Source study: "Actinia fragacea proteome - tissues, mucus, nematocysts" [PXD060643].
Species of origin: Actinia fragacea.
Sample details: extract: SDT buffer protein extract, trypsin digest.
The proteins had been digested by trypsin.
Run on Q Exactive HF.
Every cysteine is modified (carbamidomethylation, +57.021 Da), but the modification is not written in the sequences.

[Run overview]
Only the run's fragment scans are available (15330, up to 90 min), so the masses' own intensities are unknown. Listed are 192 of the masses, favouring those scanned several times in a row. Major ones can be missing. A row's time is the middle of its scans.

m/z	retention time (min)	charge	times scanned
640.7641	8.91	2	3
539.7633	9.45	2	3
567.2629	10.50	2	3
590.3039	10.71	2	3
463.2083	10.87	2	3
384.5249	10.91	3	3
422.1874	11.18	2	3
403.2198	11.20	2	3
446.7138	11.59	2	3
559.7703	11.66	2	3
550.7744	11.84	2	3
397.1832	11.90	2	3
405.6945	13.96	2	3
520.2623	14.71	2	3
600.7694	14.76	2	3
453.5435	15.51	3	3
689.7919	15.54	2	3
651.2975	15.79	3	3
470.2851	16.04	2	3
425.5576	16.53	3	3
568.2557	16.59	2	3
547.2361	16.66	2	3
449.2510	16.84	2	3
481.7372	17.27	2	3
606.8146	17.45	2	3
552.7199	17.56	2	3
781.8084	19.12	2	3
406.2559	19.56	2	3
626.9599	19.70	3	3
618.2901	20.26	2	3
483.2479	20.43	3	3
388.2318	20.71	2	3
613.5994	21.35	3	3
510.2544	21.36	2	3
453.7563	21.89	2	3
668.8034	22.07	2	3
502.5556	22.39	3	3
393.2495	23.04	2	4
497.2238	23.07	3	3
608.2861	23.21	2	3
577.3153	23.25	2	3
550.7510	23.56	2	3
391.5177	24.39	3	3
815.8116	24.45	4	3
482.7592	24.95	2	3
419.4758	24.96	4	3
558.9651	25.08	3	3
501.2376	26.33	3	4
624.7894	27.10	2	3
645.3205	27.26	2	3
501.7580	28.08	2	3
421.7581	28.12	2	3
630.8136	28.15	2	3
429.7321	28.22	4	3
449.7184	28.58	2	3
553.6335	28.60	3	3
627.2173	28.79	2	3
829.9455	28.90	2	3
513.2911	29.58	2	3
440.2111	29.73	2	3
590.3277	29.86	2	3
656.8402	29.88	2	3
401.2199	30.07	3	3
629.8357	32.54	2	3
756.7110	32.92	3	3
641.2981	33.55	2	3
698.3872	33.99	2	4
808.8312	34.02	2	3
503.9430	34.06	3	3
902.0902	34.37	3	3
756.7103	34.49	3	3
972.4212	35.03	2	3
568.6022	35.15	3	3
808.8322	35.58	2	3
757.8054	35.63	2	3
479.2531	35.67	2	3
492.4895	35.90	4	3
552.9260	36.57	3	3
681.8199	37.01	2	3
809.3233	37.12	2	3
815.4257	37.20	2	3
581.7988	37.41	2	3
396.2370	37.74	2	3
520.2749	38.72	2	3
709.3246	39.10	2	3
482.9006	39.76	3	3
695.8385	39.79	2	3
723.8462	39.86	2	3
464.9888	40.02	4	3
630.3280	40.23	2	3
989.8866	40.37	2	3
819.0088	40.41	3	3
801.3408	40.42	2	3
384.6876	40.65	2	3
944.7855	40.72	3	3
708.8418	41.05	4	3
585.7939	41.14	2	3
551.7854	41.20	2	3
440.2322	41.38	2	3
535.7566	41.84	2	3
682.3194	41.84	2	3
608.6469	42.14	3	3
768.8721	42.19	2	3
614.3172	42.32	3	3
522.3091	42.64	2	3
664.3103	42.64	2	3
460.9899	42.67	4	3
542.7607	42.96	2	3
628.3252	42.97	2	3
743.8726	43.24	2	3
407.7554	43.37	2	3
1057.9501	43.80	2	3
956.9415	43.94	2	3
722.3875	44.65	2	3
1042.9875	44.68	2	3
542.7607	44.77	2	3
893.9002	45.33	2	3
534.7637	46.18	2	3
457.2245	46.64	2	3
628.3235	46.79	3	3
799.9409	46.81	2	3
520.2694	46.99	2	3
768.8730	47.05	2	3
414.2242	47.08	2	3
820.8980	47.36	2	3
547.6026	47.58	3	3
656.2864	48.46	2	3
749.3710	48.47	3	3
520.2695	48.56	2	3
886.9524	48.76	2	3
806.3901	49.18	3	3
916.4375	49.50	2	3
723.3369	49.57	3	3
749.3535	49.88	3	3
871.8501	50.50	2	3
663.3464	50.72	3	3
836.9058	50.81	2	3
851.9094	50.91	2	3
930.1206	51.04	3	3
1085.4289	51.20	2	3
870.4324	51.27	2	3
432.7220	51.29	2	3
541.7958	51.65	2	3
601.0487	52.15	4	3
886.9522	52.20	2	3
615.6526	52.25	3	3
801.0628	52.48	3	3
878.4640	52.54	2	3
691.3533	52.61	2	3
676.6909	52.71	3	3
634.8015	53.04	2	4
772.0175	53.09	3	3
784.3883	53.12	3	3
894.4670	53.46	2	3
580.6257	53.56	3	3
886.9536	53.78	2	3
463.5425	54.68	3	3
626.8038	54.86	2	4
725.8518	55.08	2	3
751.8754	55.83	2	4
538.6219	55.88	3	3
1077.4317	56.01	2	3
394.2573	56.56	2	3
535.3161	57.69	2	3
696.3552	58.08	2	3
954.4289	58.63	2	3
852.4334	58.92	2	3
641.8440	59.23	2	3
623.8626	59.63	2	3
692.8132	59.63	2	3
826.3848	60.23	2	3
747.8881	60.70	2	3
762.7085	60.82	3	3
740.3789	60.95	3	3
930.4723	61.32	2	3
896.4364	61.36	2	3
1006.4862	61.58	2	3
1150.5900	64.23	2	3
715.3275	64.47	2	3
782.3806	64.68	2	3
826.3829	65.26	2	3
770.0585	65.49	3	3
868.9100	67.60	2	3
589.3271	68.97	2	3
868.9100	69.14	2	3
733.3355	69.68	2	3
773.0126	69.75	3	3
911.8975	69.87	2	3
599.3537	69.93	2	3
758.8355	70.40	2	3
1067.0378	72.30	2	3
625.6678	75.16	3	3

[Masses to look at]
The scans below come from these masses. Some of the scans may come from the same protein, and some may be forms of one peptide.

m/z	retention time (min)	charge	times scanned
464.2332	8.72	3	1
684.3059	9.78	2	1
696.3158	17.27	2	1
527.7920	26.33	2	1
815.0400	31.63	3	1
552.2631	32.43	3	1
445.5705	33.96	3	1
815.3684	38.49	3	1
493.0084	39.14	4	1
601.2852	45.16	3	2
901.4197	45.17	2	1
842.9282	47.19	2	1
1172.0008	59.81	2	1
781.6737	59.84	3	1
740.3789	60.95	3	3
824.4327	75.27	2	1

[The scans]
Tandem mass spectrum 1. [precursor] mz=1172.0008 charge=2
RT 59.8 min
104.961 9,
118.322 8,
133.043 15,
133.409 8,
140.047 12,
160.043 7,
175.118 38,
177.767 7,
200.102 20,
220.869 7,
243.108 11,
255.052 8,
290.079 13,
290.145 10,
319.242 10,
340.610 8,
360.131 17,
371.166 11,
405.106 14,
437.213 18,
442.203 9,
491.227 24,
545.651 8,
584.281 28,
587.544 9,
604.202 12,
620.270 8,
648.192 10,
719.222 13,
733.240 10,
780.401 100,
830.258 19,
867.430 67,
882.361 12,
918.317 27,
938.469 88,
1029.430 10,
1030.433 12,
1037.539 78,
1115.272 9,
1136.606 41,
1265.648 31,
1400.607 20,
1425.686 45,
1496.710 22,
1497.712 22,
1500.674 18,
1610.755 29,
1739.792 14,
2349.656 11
Best hit: AQCEDENACEVVASPVFFDR
Conf.: very high, 99%
Peak labels:
m/z 133.043: Imm-C(cam)
m/z 175.118: y1
m/z 200.102: b2
m/z 290.079: int CE
m/z 290.145: y2
m/z 360.131: b3
m/z 405.106: int CED
m/z 437.213: y3
m/z 584.281: y4
m/z 604.202: b5
m/z 733.240: b6
m/z 780.401: y6
m/z 830.258: b7-17
m/z 867.430: y7
m/z 918.317: b8
m/z 938.469: y8
m/z 1037.539: y9
m/z 1136.606: y10
m/z 1265.648: y11
m/z 1425.686: y12
m/z 1496.710: y13
m/z 1497.712: y13 13C
m/z 1610.755: y14
m/z 1739.792: y15

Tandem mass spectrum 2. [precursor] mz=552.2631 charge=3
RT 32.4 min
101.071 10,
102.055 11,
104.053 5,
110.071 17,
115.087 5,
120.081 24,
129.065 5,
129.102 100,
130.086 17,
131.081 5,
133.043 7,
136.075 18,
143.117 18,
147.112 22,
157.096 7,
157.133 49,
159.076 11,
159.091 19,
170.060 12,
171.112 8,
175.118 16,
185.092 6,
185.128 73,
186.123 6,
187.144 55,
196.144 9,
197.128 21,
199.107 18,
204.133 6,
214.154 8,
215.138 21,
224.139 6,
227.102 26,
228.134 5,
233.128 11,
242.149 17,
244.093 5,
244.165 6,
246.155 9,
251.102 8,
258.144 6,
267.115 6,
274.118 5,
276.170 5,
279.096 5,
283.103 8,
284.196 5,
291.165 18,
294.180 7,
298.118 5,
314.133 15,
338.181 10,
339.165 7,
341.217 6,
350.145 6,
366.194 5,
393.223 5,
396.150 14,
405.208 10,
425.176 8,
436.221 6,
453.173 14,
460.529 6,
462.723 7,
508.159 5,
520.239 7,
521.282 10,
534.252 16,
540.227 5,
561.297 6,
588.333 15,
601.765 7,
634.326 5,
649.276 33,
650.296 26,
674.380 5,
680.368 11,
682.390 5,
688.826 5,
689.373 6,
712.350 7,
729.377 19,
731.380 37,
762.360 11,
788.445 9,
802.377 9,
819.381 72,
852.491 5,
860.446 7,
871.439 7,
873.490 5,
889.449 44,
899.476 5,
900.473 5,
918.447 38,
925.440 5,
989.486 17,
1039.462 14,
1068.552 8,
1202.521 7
Best hit: QLNPYDEDKFTER
Conf.: high, 95%
Peak labels:
m/z 101.071: a1
m/z 102.055: Imm-E
m/z 120.081: Imm-F
m/z 136.075: Imm-Y
m/z 175.118: y1
m/z 214.154: a2
m/z 224.139: b2-18
m/z 242.149: b2
m/z 338.181: b3-18
m/z 339.165: b3-17
m/z 405.208: y3
m/z 436.221: b4-17
m/z 462.723: y7^2+
m/z 520.239: y8^2+
m/z 601.765: y9^2+
m/z 650.296: y10^2+
m/z 680.368: y5
m/z 1039.462: y8
m/z 1202.521: y9

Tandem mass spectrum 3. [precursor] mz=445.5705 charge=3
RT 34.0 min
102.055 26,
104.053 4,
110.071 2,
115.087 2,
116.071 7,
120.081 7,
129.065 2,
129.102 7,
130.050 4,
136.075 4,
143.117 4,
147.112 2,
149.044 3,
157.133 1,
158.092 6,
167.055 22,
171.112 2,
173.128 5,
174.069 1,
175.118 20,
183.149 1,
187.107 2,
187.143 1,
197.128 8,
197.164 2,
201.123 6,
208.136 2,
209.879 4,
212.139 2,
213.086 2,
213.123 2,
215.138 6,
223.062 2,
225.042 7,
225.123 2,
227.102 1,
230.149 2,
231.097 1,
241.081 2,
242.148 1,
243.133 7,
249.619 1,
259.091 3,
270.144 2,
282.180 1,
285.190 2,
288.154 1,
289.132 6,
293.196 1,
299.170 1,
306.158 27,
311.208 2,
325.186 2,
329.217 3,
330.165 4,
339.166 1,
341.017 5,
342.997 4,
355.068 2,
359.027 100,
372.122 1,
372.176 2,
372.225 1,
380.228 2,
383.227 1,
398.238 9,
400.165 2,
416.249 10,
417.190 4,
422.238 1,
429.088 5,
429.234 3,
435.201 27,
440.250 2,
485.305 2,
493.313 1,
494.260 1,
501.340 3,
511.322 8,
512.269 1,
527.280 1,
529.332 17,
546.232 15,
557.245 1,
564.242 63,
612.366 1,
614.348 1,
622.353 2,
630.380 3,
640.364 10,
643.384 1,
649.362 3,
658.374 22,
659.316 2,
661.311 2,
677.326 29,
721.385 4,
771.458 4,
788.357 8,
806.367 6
Best hit: KTVSLEIEEMR
Conf.: very high, 99%
Peak labels:
m/z 102.055: Imm-E
m/z 104.053: Imm-M
m/z 158.092: y1-17
m/z 173.128: int TV-28
m/z 175.118: y1
m/z 187.107: int VS
m/z 201.123: int TV
m/z 212.139: b2-18
m/z 213.123: b2-17
m/z 215.138: int LE-28
m/z 225.123: int LE-18
m/z 230.149: b2
m/z 231.097: int EE-28
m/z 241.081: int EE-18
m/z 243.133: int LE
m/z 259.091: int EE
m/z 270.144: int TVS-18
m/z 288.154: int TVS
m/z 289.132: y2-17
m/z 306.158: y2
m/z 311.208: b3-18
m/z 329.217: b3
m/z 330.165: y5-18^2+
m/z 339.166: y5^2+
m/z 372.176: int EIE
m/z 398.238: b4-18
m/z 416.249: b4
m/z 417.190: y3-18
m/z 429.234: int VSLE
m/z 435.201: y3
m/z 501.340: a5
m/z 511.322: b5-18
m/z 529.332: b5
m/z 546.232: y4-18
m/z 564.242: y4
m/z 630.380: a6
m/z 640.364: b6-18
m/z 658.374: b6
m/z 659.316: y5-18
m/z 677.326: y5
m/z 771.458: b7
m/z 788.357: y6-18
m/z 806.367: y6

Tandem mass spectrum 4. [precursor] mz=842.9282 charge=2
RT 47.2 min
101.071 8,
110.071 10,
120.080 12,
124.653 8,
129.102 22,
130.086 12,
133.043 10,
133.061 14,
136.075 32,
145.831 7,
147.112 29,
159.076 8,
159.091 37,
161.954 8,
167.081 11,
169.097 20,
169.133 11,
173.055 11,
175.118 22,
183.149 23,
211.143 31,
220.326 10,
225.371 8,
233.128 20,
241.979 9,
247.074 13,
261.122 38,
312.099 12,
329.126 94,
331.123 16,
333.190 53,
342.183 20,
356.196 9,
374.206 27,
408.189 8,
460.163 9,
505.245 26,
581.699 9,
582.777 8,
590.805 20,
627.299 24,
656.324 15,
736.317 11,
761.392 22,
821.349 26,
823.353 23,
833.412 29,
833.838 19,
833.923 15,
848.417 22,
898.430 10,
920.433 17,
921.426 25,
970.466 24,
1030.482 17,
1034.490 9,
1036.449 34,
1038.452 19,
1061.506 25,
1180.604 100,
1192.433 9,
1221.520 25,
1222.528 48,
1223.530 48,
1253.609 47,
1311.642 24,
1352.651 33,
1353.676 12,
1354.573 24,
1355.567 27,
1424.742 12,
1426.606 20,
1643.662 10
Best hit: YPIMPIHGEGSAVWK
Conf.: very high, 99%
Peak labels:
m/z 110.071: Imm-H
m/z 129.102: y1-18
m/z 130.086: y1-17
m/z 136.075: Imm-Y
m/z 147.112: y1
m/z 159.076: int SA
m/z 159.091: Imm-W
m/z 183.149: int PI-28
m/z 211.143: int PI
m/z 233.128: a2
m/z 261.122: b2
m/z 331.123: int GEGS
m/z 333.190: y2
m/z 342.183: int PIM
m/z 356.196: b3-18
m/z 374.206: b3
m/z 505.245: b4
m/z 582.777: b11-18^2+
m/z 590.805: y11^2+
m/z 627.299: b12^2+
m/z 656.324: y12^2+
m/z 761.392: y14^2+
m/z 833.412: y8
m/z 833.923: parent-18^2+
m/z 970.466: y9
m/z 1180.604: y11
m/z 1311.642: y12
m/z 1352.651: b13
m/z 1424.742: y13

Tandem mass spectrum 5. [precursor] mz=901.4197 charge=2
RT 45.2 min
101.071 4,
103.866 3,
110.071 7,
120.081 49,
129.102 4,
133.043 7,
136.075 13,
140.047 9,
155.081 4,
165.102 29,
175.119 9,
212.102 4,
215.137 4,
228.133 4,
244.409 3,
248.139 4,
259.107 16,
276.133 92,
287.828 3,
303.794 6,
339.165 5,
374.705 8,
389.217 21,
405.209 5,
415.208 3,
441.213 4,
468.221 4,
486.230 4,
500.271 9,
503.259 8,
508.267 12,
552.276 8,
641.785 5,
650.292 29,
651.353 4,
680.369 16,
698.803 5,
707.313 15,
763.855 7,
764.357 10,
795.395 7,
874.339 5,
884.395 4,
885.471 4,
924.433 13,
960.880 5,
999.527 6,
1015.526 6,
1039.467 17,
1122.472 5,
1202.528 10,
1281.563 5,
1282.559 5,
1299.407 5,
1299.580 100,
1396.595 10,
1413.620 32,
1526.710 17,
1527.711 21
Compared with scan 2, the neutral mass is about 147.06 Da heavier. Recurring here: scan 2's y1, y3, y5, y8, y9 and y10^2+. Moved by the same mass: scan 2's b2 to 389.217 (b3 here).
Best hit: FQLNPYDEDKFTER
Conf.: very high, 99%
Peak labels:
m/z 101.071: Imm-Q
m/z 120.081: Imm-F
m/z 136.075: Imm-Y
m/z 175.119: y1
m/z 212.102: int NP
m/z 228.133: int LN
m/z 248.139: a2
m/z 259.107: b2-17
m/z 276.133: b2
m/z 389.217: b3
m/z 405.209: y3
m/z 486.230: b4-17
m/z 503.259: b4
m/z 552.276: y4
m/z 641.785: y10-17^2+
m/z 650.292: y10^2+
m/z 680.369: y5
m/z 698.803: y11-17^2+
m/z 707.313: y11^2+
m/z 763.855: y12^2+
m/z 764.357: y12^2+ 13C
m/z 795.395: y6
m/z 924.433: y7
m/z 1039.467: y8
m/z 1122.472: b9
m/z 1202.528: y9
m/z 1281.563: y10-18
m/z 1282.559: y10-17
m/z 1299.580: y10
m/z 1396.595: y11-17
m/z 1413.620: y11
m/z 1526.710: y12
m/z 1527.711: y12 13C

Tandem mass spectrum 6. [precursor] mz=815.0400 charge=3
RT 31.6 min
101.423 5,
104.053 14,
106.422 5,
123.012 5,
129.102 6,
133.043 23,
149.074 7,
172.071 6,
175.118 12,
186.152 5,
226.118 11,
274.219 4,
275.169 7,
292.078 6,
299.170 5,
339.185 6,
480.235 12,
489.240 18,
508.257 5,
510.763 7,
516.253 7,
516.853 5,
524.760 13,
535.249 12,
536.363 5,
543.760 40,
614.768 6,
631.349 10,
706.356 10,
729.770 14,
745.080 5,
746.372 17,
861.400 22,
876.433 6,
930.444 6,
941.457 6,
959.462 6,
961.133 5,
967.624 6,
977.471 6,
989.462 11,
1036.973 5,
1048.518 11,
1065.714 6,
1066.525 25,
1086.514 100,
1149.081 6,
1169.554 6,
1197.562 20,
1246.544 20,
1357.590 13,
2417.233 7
Best hit: NGVQHGLSTTAMCPQDDQNTIR
Conf.: high, 90%
Peak labels:
m/z 104.053: Imm-M
m/z 133.043: Imm-C(cam)
m/z 172.071: b2
m/z 175.118: y1
m/z 226.118: int PQ
m/z 292.078: int MC
m/z 489.240: b10-18^2+
m/z 524.760: b11-18^2+
m/z 535.249: y9-17^2+
m/z 543.760: y9^2+
m/z 614.768: y10-18^2+
m/z 631.349: y5
m/z 706.356: b7
m/z 746.372: y6
m/z 861.400: y7
m/z 876.433: b9-18
m/z 977.471: b10-18
m/z 989.462: y8
m/z 1048.518: b11-18
m/z 1066.525: b11
m/z 1086.514: y9
m/z 1197.562: b12
m/z 1246.544: y10
m/z 1357.590: b13

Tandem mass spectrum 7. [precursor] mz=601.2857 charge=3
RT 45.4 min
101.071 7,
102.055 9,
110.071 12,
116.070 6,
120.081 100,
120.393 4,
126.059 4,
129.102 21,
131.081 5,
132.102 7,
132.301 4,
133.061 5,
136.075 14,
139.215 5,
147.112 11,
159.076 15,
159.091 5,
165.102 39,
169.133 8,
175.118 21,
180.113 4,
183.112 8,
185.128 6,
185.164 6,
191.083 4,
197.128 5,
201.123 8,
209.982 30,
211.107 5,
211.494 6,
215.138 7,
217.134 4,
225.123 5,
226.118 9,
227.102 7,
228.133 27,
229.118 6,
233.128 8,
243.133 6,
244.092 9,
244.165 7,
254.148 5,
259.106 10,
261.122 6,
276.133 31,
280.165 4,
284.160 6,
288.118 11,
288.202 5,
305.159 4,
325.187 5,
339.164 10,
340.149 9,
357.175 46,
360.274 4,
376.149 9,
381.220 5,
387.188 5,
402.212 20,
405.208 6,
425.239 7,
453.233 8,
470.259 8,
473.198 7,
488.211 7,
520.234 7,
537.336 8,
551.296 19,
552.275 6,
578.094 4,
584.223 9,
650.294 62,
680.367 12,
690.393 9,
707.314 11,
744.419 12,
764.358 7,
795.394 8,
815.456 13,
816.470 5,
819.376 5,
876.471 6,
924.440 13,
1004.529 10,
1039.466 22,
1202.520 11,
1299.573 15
Same neutral mass as scan 5, at another charge and at about the same time. The peaks in common include that scan's y5, y6, y7, y8, y9, y10, y10^2+ and y11^2+.
Best hit: FQLNPYDEDKFTER
Conf.: very high, 99%
Peak labels:
m/z 101.071: Imm-Q
m/z 102.055: Imm-E
m/z 120.081: Imm-F
m/z 136.075: Imm-Y
m/z 175.118: y1
m/z 259.106: b2-17
m/z 276.133: b2
m/z 325.187: int LNP
m/z 376.149: int PYD
m/z 405.208: y3
m/z 520.234: y8^2+
m/z 552.275: y4
m/z 650.294: y10^2+
m/z 680.367: y5
m/z 707.314: y11^2+
m/z 795.394: y6
m/z 819.376: y13-17^2+
m/z 924.440: y7
m/z 1039.466: y8
m/z 1202.520: y9
m/z 1299.573: y10

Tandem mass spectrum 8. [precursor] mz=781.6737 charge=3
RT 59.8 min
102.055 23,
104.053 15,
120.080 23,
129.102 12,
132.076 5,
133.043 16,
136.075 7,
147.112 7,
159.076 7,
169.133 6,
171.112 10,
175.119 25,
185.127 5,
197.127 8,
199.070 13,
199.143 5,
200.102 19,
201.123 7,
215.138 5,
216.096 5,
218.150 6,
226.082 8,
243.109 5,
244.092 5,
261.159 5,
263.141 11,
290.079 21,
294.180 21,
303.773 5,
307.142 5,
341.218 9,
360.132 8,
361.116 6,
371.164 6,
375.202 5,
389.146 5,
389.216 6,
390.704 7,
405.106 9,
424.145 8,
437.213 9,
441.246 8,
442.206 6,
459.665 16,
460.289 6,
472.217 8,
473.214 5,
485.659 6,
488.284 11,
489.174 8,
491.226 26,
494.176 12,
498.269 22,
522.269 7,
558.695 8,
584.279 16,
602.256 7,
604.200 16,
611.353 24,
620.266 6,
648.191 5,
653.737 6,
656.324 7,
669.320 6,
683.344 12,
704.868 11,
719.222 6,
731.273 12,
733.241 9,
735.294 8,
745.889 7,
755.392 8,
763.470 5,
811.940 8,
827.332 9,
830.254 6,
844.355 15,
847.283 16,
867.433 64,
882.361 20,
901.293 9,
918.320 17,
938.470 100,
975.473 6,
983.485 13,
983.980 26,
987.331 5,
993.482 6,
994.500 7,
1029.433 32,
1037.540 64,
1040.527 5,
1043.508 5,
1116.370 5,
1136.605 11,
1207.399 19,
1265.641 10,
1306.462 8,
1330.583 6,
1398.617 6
Same neutral mass as scan 1, at another charge and at about the same time. Recurring here: that scan's y1, y3, y4, y7, y8, y9, y10 and y11.
Best hit: AQCEDENACEVVASPVFFDR
Conf.: very high, 99%
Peak labels:
m/z 102.055: Imm-E
m/z 120.080: Imm-F
m/z 133.043: Imm-C(cam)
m/z 175.119: y1
m/z 200.102: b2
m/z 360.132: b3
m/z 361.116: int ACE
m/z 389.146: int CEV
m/z 390.704: y6^2+
m/z 405.106: int CED
m/z 437.213: y3
m/z 489.174: b4
m/z 584.279: y4
m/z 604.200: b5
m/z 683.344: y5
m/z 733.241: b6
m/z 830.254: b7-17
m/z 847.283: b7
m/z 867.433: y7
m/z 901.293: b8-17
m/z 918.320: b8
m/z 938.470: y8
m/z 1037.540: y9
m/z 1136.605: y10
m/z 1207.399: b10
m/z 1265.641: y11
m/z 1306.462: b11

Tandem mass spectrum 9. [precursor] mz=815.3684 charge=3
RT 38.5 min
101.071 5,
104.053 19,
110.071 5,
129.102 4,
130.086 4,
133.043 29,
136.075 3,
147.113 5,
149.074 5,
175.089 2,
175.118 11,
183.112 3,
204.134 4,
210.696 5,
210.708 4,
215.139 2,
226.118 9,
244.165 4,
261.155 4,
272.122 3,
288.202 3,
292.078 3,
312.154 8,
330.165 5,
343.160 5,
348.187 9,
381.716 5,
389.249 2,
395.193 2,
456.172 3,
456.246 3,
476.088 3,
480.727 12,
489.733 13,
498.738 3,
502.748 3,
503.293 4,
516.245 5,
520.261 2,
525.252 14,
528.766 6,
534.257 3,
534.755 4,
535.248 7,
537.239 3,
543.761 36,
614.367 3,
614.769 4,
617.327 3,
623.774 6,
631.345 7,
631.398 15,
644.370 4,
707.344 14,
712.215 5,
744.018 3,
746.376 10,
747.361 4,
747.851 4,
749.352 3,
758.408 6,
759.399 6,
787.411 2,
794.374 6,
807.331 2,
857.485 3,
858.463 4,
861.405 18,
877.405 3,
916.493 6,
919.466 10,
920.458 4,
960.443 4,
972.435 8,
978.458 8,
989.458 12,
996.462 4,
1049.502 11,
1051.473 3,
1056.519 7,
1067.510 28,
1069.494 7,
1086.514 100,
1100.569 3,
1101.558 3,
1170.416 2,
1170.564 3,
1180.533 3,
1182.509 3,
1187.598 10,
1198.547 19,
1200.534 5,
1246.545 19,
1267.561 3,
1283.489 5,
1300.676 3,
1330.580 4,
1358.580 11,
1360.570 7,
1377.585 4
Relative to scan 6, the neutral mass is about 0.99 Da heavier. Shared peaks include scan 6's y1, y5, y6, y7, y8, y9, y9^2+ and y10. Moved by the same mass: scan 6's b7 to 707.344, b11 to 1067.510, b12 to 1198.547, b13 to 1358.580.
Best hit: N[Deamidated]GVQHGLSTTAMCPQDDQNTIR
Conf.: very high, 99%
Peak labels:
m/z 101.071: Imm-Q
m/z 104.053: Imm-M
m/z 110.071: Imm-H
m/z 133.043: Imm-C(cam)
m/z 175.118: y1
m/z 215.139: int TI
m/z 226.118: int PQ
m/z 272.122: b3
m/z 288.202: y2
m/z 292.078: int MC
m/z 389.249: y3
m/z 456.172: int PQDD
m/z 489.733: b10-18^2+
m/z 498.738: b10^2+
m/z 503.293: y4
m/z 525.252: b11-18^2+
m/z 534.257: b11^2+
m/z 534.755: y9-18^2+
m/z 535.248: y9-17^2+
m/z 537.239: b5
m/z 543.761: y9^2+
m/z 614.769: y10-18^2+
m/z 623.774: y10^2+
m/z 631.345: y5
m/z 707.344: b7
m/z 746.376: y6
m/z 794.374: b8
m/z 861.405: y7
m/z 877.405: b9-18
m/z 972.435: y8-17
m/z 978.458: b10-18
m/z 989.458: y8
m/z 996.462: b10
m/z 1049.502: b11-18
m/z 1067.510: b11
m/z 1069.494: y9-17
m/z 1086.514: y9
m/z 1180.533: b12-18
m/z 1198.547: b12
m/z 1246.545: y10
m/z 1330.580: a13
m/z 1358.580: b13
m/z 1377.585: y11

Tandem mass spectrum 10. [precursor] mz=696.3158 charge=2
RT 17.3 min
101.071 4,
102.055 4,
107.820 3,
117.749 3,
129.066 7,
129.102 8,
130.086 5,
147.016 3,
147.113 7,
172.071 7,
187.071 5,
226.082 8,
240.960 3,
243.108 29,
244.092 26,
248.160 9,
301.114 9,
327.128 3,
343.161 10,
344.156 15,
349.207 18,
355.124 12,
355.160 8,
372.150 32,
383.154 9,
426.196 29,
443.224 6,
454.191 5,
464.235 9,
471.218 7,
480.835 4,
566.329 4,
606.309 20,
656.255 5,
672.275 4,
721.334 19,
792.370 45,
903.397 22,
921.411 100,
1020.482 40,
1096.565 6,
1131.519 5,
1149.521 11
Best hit: AGNEVEADAADTTK
Conf.: very high, 99%
Peak labels:
m/z 101.071: a2
m/z 102.055: Imm-E
m/z 129.066: b2
m/z 129.102: y1-18
m/z 130.086: y1-17
m/z 147.113: y1
m/z 172.071: int GN
m/z 187.071: int AD
m/z 226.082: b3-17
m/z 243.108: b3
m/z 244.092: int NE
m/z 248.160: y2
m/z 301.114: int GNE
m/z 343.161: int NEV
m/z 344.156: a4
m/z 349.207: y3
m/z 355.124: b4-17
m/z 372.150: b4
m/z 443.224: a5
m/z 454.191: b5-17
m/z 464.235: y4
m/z 471.218: b5
m/z 606.309: y6
m/z 721.334: y7
m/z 792.370: y8
m/z 903.397: y9-18
m/z 921.411: y9
m/z 1020.482: y10
m/z 1131.519: y11-18
m/z 1149.521: y11

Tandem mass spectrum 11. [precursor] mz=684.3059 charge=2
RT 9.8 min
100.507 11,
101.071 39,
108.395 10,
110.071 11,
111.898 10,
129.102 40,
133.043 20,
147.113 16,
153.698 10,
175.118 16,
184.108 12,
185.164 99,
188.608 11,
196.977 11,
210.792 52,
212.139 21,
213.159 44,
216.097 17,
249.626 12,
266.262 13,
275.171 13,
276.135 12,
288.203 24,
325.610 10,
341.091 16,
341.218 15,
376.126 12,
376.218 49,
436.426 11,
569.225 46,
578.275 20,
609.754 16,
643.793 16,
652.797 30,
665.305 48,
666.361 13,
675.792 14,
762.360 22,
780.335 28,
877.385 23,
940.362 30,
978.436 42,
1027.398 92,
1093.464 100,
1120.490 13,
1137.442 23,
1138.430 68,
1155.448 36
Best hit: VIQSCDSSDTGAK
Conf.: very high, 99%
Peak labels:
m/z 101.071: Imm-Q
m/z 129.102: y1-18
m/z 133.043: Imm-C(cam)
m/z 147.113: y1
m/z 185.164: a2
m/z 213.159: b2
m/z 216.097: int QS
m/z 275.171: y3
m/z 341.218: b3
m/z 376.126: int QSC
m/z 376.218: y4
m/z 569.225: y11-18^2+
m/z 578.275: y6
m/z 665.305: y7
m/z 675.792: parent-17^2+
m/z 780.335: y8
m/z 940.362: y9
m/z 1027.398: y10
m/z 1137.442: y11-18
m/z 1138.430: y11-17
m/z 1155.448: y11

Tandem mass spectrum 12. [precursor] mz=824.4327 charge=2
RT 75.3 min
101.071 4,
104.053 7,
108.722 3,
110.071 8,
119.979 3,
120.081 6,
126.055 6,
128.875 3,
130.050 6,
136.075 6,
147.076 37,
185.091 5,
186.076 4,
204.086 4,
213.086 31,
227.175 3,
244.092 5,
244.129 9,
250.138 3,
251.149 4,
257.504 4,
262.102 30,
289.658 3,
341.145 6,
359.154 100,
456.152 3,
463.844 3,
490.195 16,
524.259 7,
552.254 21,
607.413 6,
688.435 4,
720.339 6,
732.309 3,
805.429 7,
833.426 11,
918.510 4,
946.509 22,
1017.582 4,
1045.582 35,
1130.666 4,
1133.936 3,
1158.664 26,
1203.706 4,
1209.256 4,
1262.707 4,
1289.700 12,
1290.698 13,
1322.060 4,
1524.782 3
Best hit: WDLHPAILVIMPDQ
Conf.: very high, 99%
Peak labels:
m/z 101.071: Imm-Q
m/z 104.053: Imm-M
m/z 110.071: Imm-H
m/z 130.050: y1-17
m/z 147.076: y1
m/z 185.091: int PD-28
m/z 213.086: int PD
m/z 227.175: int IL
m/z 244.092: y2-18
m/z 251.149: int LH
m/z 262.102: y2
m/z 341.145: y3-18
m/z 359.154: y3
m/z 490.195: y4
m/z 524.259: a4
m/z 552.254: b4
m/z 607.413: int PAILVI
m/z 720.339: b6
m/z 805.429: a7
m/z 833.426: b7
m/z 918.510: a8
m/z 946.509: b8
m/z 1017.582: a9
m/z 1045.582: b9
m/z 1130.666: a10
m/z 1158.664: b10
m/z 1289.700: b11
m/z 1290.698: b11 13C

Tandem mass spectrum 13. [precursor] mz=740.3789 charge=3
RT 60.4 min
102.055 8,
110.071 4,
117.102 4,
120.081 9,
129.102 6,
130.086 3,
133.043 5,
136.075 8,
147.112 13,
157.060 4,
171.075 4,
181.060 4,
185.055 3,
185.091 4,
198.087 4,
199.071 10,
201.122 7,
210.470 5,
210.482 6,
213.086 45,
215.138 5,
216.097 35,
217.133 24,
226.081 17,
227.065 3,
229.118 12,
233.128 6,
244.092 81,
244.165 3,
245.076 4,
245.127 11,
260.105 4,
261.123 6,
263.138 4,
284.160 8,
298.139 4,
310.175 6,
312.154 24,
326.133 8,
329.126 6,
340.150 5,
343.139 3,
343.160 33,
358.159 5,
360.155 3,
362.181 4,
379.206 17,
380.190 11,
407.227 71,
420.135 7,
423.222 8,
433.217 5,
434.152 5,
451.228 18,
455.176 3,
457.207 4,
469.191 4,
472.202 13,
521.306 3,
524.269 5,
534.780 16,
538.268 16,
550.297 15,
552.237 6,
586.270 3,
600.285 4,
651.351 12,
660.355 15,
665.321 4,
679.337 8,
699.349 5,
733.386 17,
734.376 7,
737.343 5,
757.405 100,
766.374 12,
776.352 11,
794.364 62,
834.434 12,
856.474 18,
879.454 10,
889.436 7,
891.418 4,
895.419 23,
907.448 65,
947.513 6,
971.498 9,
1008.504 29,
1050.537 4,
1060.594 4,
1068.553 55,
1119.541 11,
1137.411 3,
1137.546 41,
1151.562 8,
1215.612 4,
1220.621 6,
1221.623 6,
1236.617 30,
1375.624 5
Best hit: ELHAVEDIPFPDVPPEVTSK
Conf.: very high, 99%
Peak labels:
m/z 102.055: a1
m/z 110.071: Imm-H
m/z 120.081: Imm-F
m/z 129.102: y1-18
m/z 130.086: y1-17
m/z 147.112: y1
m/z 215.138: a2
m/z 312.154: int PDV
m/z 340.150: int EDI-18
m/z 358.159: int EDI
m/z 360.155: int FPD
m/z 362.181: b3-18
m/z 379.206: y7^2+
m/z 380.190: b3
m/z 423.222: int VPPE
m/z 433.217: b4-18
m/z 451.228: b4
m/z 457.207: int PFPD
m/z 524.269: int PPEVT
m/z 534.780: y10^2+
m/z 550.297: b5
m/z 660.355: y6
m/z 679.337: b6
m/z 734.376: parent-18^3+
m/z 757.405: y7
m/z 766.374: a7
m/z 776.352: b7-18
m/z 794.364: b7
m/z 856.474: y8
m/z 879.454: a8
m/z 889.436: b8-18
m/z 907.448: b8
m/z 971.498: y9
m/z 1050.537: y10-18
m/z 1068.553: y10
m/z 1151.562: b10
m/z 1215.612: y11

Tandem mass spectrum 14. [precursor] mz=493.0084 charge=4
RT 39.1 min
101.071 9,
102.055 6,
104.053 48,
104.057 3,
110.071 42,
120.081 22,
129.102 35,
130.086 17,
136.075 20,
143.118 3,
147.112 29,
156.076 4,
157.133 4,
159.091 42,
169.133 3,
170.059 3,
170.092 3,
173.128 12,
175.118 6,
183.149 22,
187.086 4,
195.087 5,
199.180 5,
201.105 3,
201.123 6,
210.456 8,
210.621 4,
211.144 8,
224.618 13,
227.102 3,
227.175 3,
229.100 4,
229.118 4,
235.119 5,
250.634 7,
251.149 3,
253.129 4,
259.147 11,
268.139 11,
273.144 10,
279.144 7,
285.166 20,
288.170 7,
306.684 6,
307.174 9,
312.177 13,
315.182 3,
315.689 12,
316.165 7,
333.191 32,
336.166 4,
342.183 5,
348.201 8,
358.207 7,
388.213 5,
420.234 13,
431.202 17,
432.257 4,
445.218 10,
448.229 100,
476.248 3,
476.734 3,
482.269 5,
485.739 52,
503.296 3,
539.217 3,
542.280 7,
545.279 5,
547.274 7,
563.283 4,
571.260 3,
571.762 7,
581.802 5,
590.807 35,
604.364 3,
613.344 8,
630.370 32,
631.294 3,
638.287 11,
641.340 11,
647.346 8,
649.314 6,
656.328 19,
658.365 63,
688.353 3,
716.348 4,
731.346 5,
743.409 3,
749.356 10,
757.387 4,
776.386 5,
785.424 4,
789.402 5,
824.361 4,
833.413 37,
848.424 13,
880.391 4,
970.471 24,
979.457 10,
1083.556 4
Against scan 4, this peptide measures about 284.16 Da heavier. The peaks in common include scan 4's y1, y2, y8, y9, y11^2+ and y12^2+. Shifted by that mass: scan 4's b2 to 545.279 (b4 here), b3 to 658.365 (b5 here), b4 to 789.402 (b6 here).
Best hit: QRYPIMPIHGEGSAVWK
Conf.: very high, 98%
Peak labels:
m/z 101.071: a1
m/z 102.055: Imm-E
m/z 104.053: Imm-M
m/z 110.071: Imm-H
m/z 129.102: y1-18
m/z 130.086: y1-17
m/z 136.075: Imm-Y
m/z 147.112: y1
m/z 159.091: Imm-W
m/z 183.149: int PI-28
m/z 195.087: int HG
m/z 201.105: int MP-28
m/z 211.144: int PI
m/z 224.618: b3^2+
m/z 229.100: int MP
m/z 251.149: int IH
m/z 268.139: b2-17
m/z 273.144: b4^2+
m/z 285.166: b2
m/z 315.182: y2-18
m/z 316.165: y2-17
m/z 333.191: y2
m/z 342.183: int PIM
m/z 348.201: int PIH
m/z 420.234: a3
m/z 431.202: b3-17
m/z 432.257: y3
m/z 448.229: b3
m/z 476.734: y9-18^2+
m/z 485.739: y9^2+
m/z 503.296: y4
m/z 542.280: y10^2+
m/z 545.279: b4
m/z 581.802: y11-18^2+
m/z 590.807: y11^2+
m/z 630.370: a5
m/z 641.340: b5-17
m/z 647.346: y6
m/z 656.328: y12^2+
m/z 658.365: b5
m/z 776.386: y7
m/z 789.402: b6
m/z 833.413: y8
m/z 970.471: y9
m/z 1083.556: y10

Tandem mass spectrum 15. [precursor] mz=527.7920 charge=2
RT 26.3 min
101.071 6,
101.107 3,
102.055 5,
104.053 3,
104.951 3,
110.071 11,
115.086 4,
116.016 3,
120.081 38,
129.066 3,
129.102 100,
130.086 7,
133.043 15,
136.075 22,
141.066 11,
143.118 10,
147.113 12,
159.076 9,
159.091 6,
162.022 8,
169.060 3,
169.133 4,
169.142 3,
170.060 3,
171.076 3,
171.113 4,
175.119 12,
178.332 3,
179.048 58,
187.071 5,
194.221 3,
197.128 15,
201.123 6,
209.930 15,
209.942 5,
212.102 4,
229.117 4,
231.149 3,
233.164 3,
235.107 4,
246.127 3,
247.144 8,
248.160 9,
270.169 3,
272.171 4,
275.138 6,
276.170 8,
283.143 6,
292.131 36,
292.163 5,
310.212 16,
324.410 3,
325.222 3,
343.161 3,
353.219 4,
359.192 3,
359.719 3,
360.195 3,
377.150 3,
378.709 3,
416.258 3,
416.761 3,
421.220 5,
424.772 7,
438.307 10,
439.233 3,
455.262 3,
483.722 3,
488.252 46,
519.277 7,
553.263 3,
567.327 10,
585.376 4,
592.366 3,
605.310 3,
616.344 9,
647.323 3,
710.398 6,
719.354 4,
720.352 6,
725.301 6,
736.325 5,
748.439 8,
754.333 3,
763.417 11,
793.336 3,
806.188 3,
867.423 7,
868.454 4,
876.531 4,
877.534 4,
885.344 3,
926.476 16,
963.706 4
Best hit: KYFKPVLC
Conf.: very high, 99%
Peak labels:
m/z 101.107: a1
m/z 120.081: Imm-F
m/z 133.043: Imm-C(cam)
m/z 136.075: Imm-Y
m/z 179.048: y1
m/z 275.138: b2-17
m/z 292.131: y2
m/z 292.163: b2
m/z 310.212: int PVL
m/z 325.222: int KPV
m/z 421.220: b3-18
m/z 438.307: int KPVL
m/z 439.233: b3
m/z 488.252: y4
m/z 519.277: parent-17^2+
m/z 567.327: b4
m/z 616.344: y5
m/z 763.417: y6
m/z 876.531: b7
m/z 877.534: b7 13C
m/z 926.476: y7

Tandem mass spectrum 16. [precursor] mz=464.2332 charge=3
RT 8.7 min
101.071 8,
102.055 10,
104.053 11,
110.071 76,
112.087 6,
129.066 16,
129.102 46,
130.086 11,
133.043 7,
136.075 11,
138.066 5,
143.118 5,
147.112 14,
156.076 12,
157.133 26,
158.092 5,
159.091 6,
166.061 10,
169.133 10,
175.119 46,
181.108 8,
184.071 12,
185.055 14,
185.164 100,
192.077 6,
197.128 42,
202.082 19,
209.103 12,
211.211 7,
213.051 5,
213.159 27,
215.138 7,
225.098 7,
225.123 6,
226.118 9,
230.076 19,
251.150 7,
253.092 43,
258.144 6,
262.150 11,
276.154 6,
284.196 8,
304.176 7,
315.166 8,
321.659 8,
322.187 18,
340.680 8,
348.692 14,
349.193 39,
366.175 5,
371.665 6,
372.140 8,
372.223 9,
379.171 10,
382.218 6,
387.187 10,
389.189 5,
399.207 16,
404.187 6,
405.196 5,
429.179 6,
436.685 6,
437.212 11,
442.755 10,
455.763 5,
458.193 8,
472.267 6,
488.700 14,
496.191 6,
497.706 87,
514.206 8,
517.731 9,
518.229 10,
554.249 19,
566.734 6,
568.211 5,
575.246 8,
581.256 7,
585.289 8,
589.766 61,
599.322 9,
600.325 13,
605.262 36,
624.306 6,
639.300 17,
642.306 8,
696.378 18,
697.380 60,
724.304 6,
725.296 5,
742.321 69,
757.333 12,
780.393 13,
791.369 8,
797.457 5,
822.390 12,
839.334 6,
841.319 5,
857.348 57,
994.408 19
Best hit: LVAIHDHSNNDR
Conf.: very high, 99%
Peak labels:
m/z 110.071: Imm-H
m/z 112.087: Imm-R-17
m/z 158.092: y1-17
m/z 175.119: y1
m/z 184.071: int SN-18
m/z 185.164: a2
m/z 202.082: int SN
m/z 213.159: b2
m/z 225.098: int HS
m/z 230.076: int ND
m/z 251.150: int IH
m/z 253.092: int HD
m/z 284.196: b3
m/z 322.187: int AIH
m/z 366.175: int IHD
m/z 371.665: y6^2+
m/z 404.187: y3
m/z 429.179: y7^2+
m/z 437.212: int AIHD
m/z 488.700: y8-18^2+
m/z 497.706: y8^2+
m/z 518.229: y4
m/z 554.249: y9^2+
m/z 581.256: y10-17^2+
m/z 589.766: y10^2+
m/z 605.262: y5
m/z 639.300: y11^2+
m/z 724.304: y6-18
m/z 725.296: y6-17
m/z 742.321: y6
m/z 839.334: y7-18
m/z 857.348: y7
m/z 994.408: y8

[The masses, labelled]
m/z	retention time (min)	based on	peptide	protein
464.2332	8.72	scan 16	LVAIHDHSNNDR	Uncharacterized protein LOC116306312 (A0A6P8J3P4)
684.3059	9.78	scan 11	VIQSCDSSDTGAK	Uncharacterized protein LOC116306312 (A0A6P8J3P4)
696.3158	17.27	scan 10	AGNEVEADAADTTK	Uncharacterized protein LOC116306312 (A0A6P8J3P4)
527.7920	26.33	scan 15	KYFKPVLC	Uncharacterized protein LOC116306312 (A0A6P8J3P4)
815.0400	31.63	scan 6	NGVQHGLSTTAMCPQDDQNTIR	Collagen alpha-1(XV) chain-like (A0A6P8IAL6)
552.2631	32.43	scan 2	QLNPYDEDKFTER	Uncharacterized protein LOC116306312 (A0A6P8J3P4)
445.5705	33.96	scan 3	KTVSLEIEEMR	Uncharacterized protein LOC116306312 (A0A6P8J3P4)
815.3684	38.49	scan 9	N[Deamidated]GVQHGLSTTAMCPQDDQNTIR	Collagen alpha-1(XV) chain-like (A0A6P8IAL6)
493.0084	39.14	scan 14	QRYPIMPIHGEGSAVWK	Uncharacterized protein LOC116306312 (A0A6P8J3P4)
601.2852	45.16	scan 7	FQLNPYDEDKFTER	Uncharacterized protein LOC116306312 (A0A6P8J3P4)
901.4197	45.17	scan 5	FQLNPYDEDKFTER	Uncharacterized protein LOC116306312 (A0A6P8J3P4)
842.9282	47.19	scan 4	YPIMPIHGEGSAVWK	Uncharacterized protein LOC116306312 (A0A6P8J3P4)
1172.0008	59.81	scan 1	AQCEDENACEVVASPVFFDR	Collagen alpha-1(XV) chain-like (A0A6P8IAL6)
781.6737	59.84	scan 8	AQCEDENACEVVASPVFFDR	Collagen alpha-1(XV) chain-like (A0A6P8IAL6)
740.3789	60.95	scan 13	ELHAVEDIPFPDVPPEVTSK	Uncharacterized protein LOC116306312 (A0A6P8J3P4)
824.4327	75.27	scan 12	WDLHPAILVIMPDQ	Uncharacterized protein LOC116306312 (A0A6P8J3P4)

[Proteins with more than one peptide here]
- Scans 1, 6, 8 and 9: 2 peptides of Collagen alpha-1(XV) chain-like (LOC116299675, A0A6P8IAL6, Actinia tenebrosa). These scans cover residues 160-181 and 185-204 of its 231 residues.
- Scans 2, 3, 4, 5, 7, 10, 11, 12, 13, 14, 15 and 16: 11 peptides of Uncharacterized protein LOC116306312 (LOC116306312, A0A6P8J3P4, Actinia tenebrosa). These scans cover residues 104-115, 149-179, 197-204, 322-335, 515-528, 563-579, 677-689 and 692-705 of its 705 residues.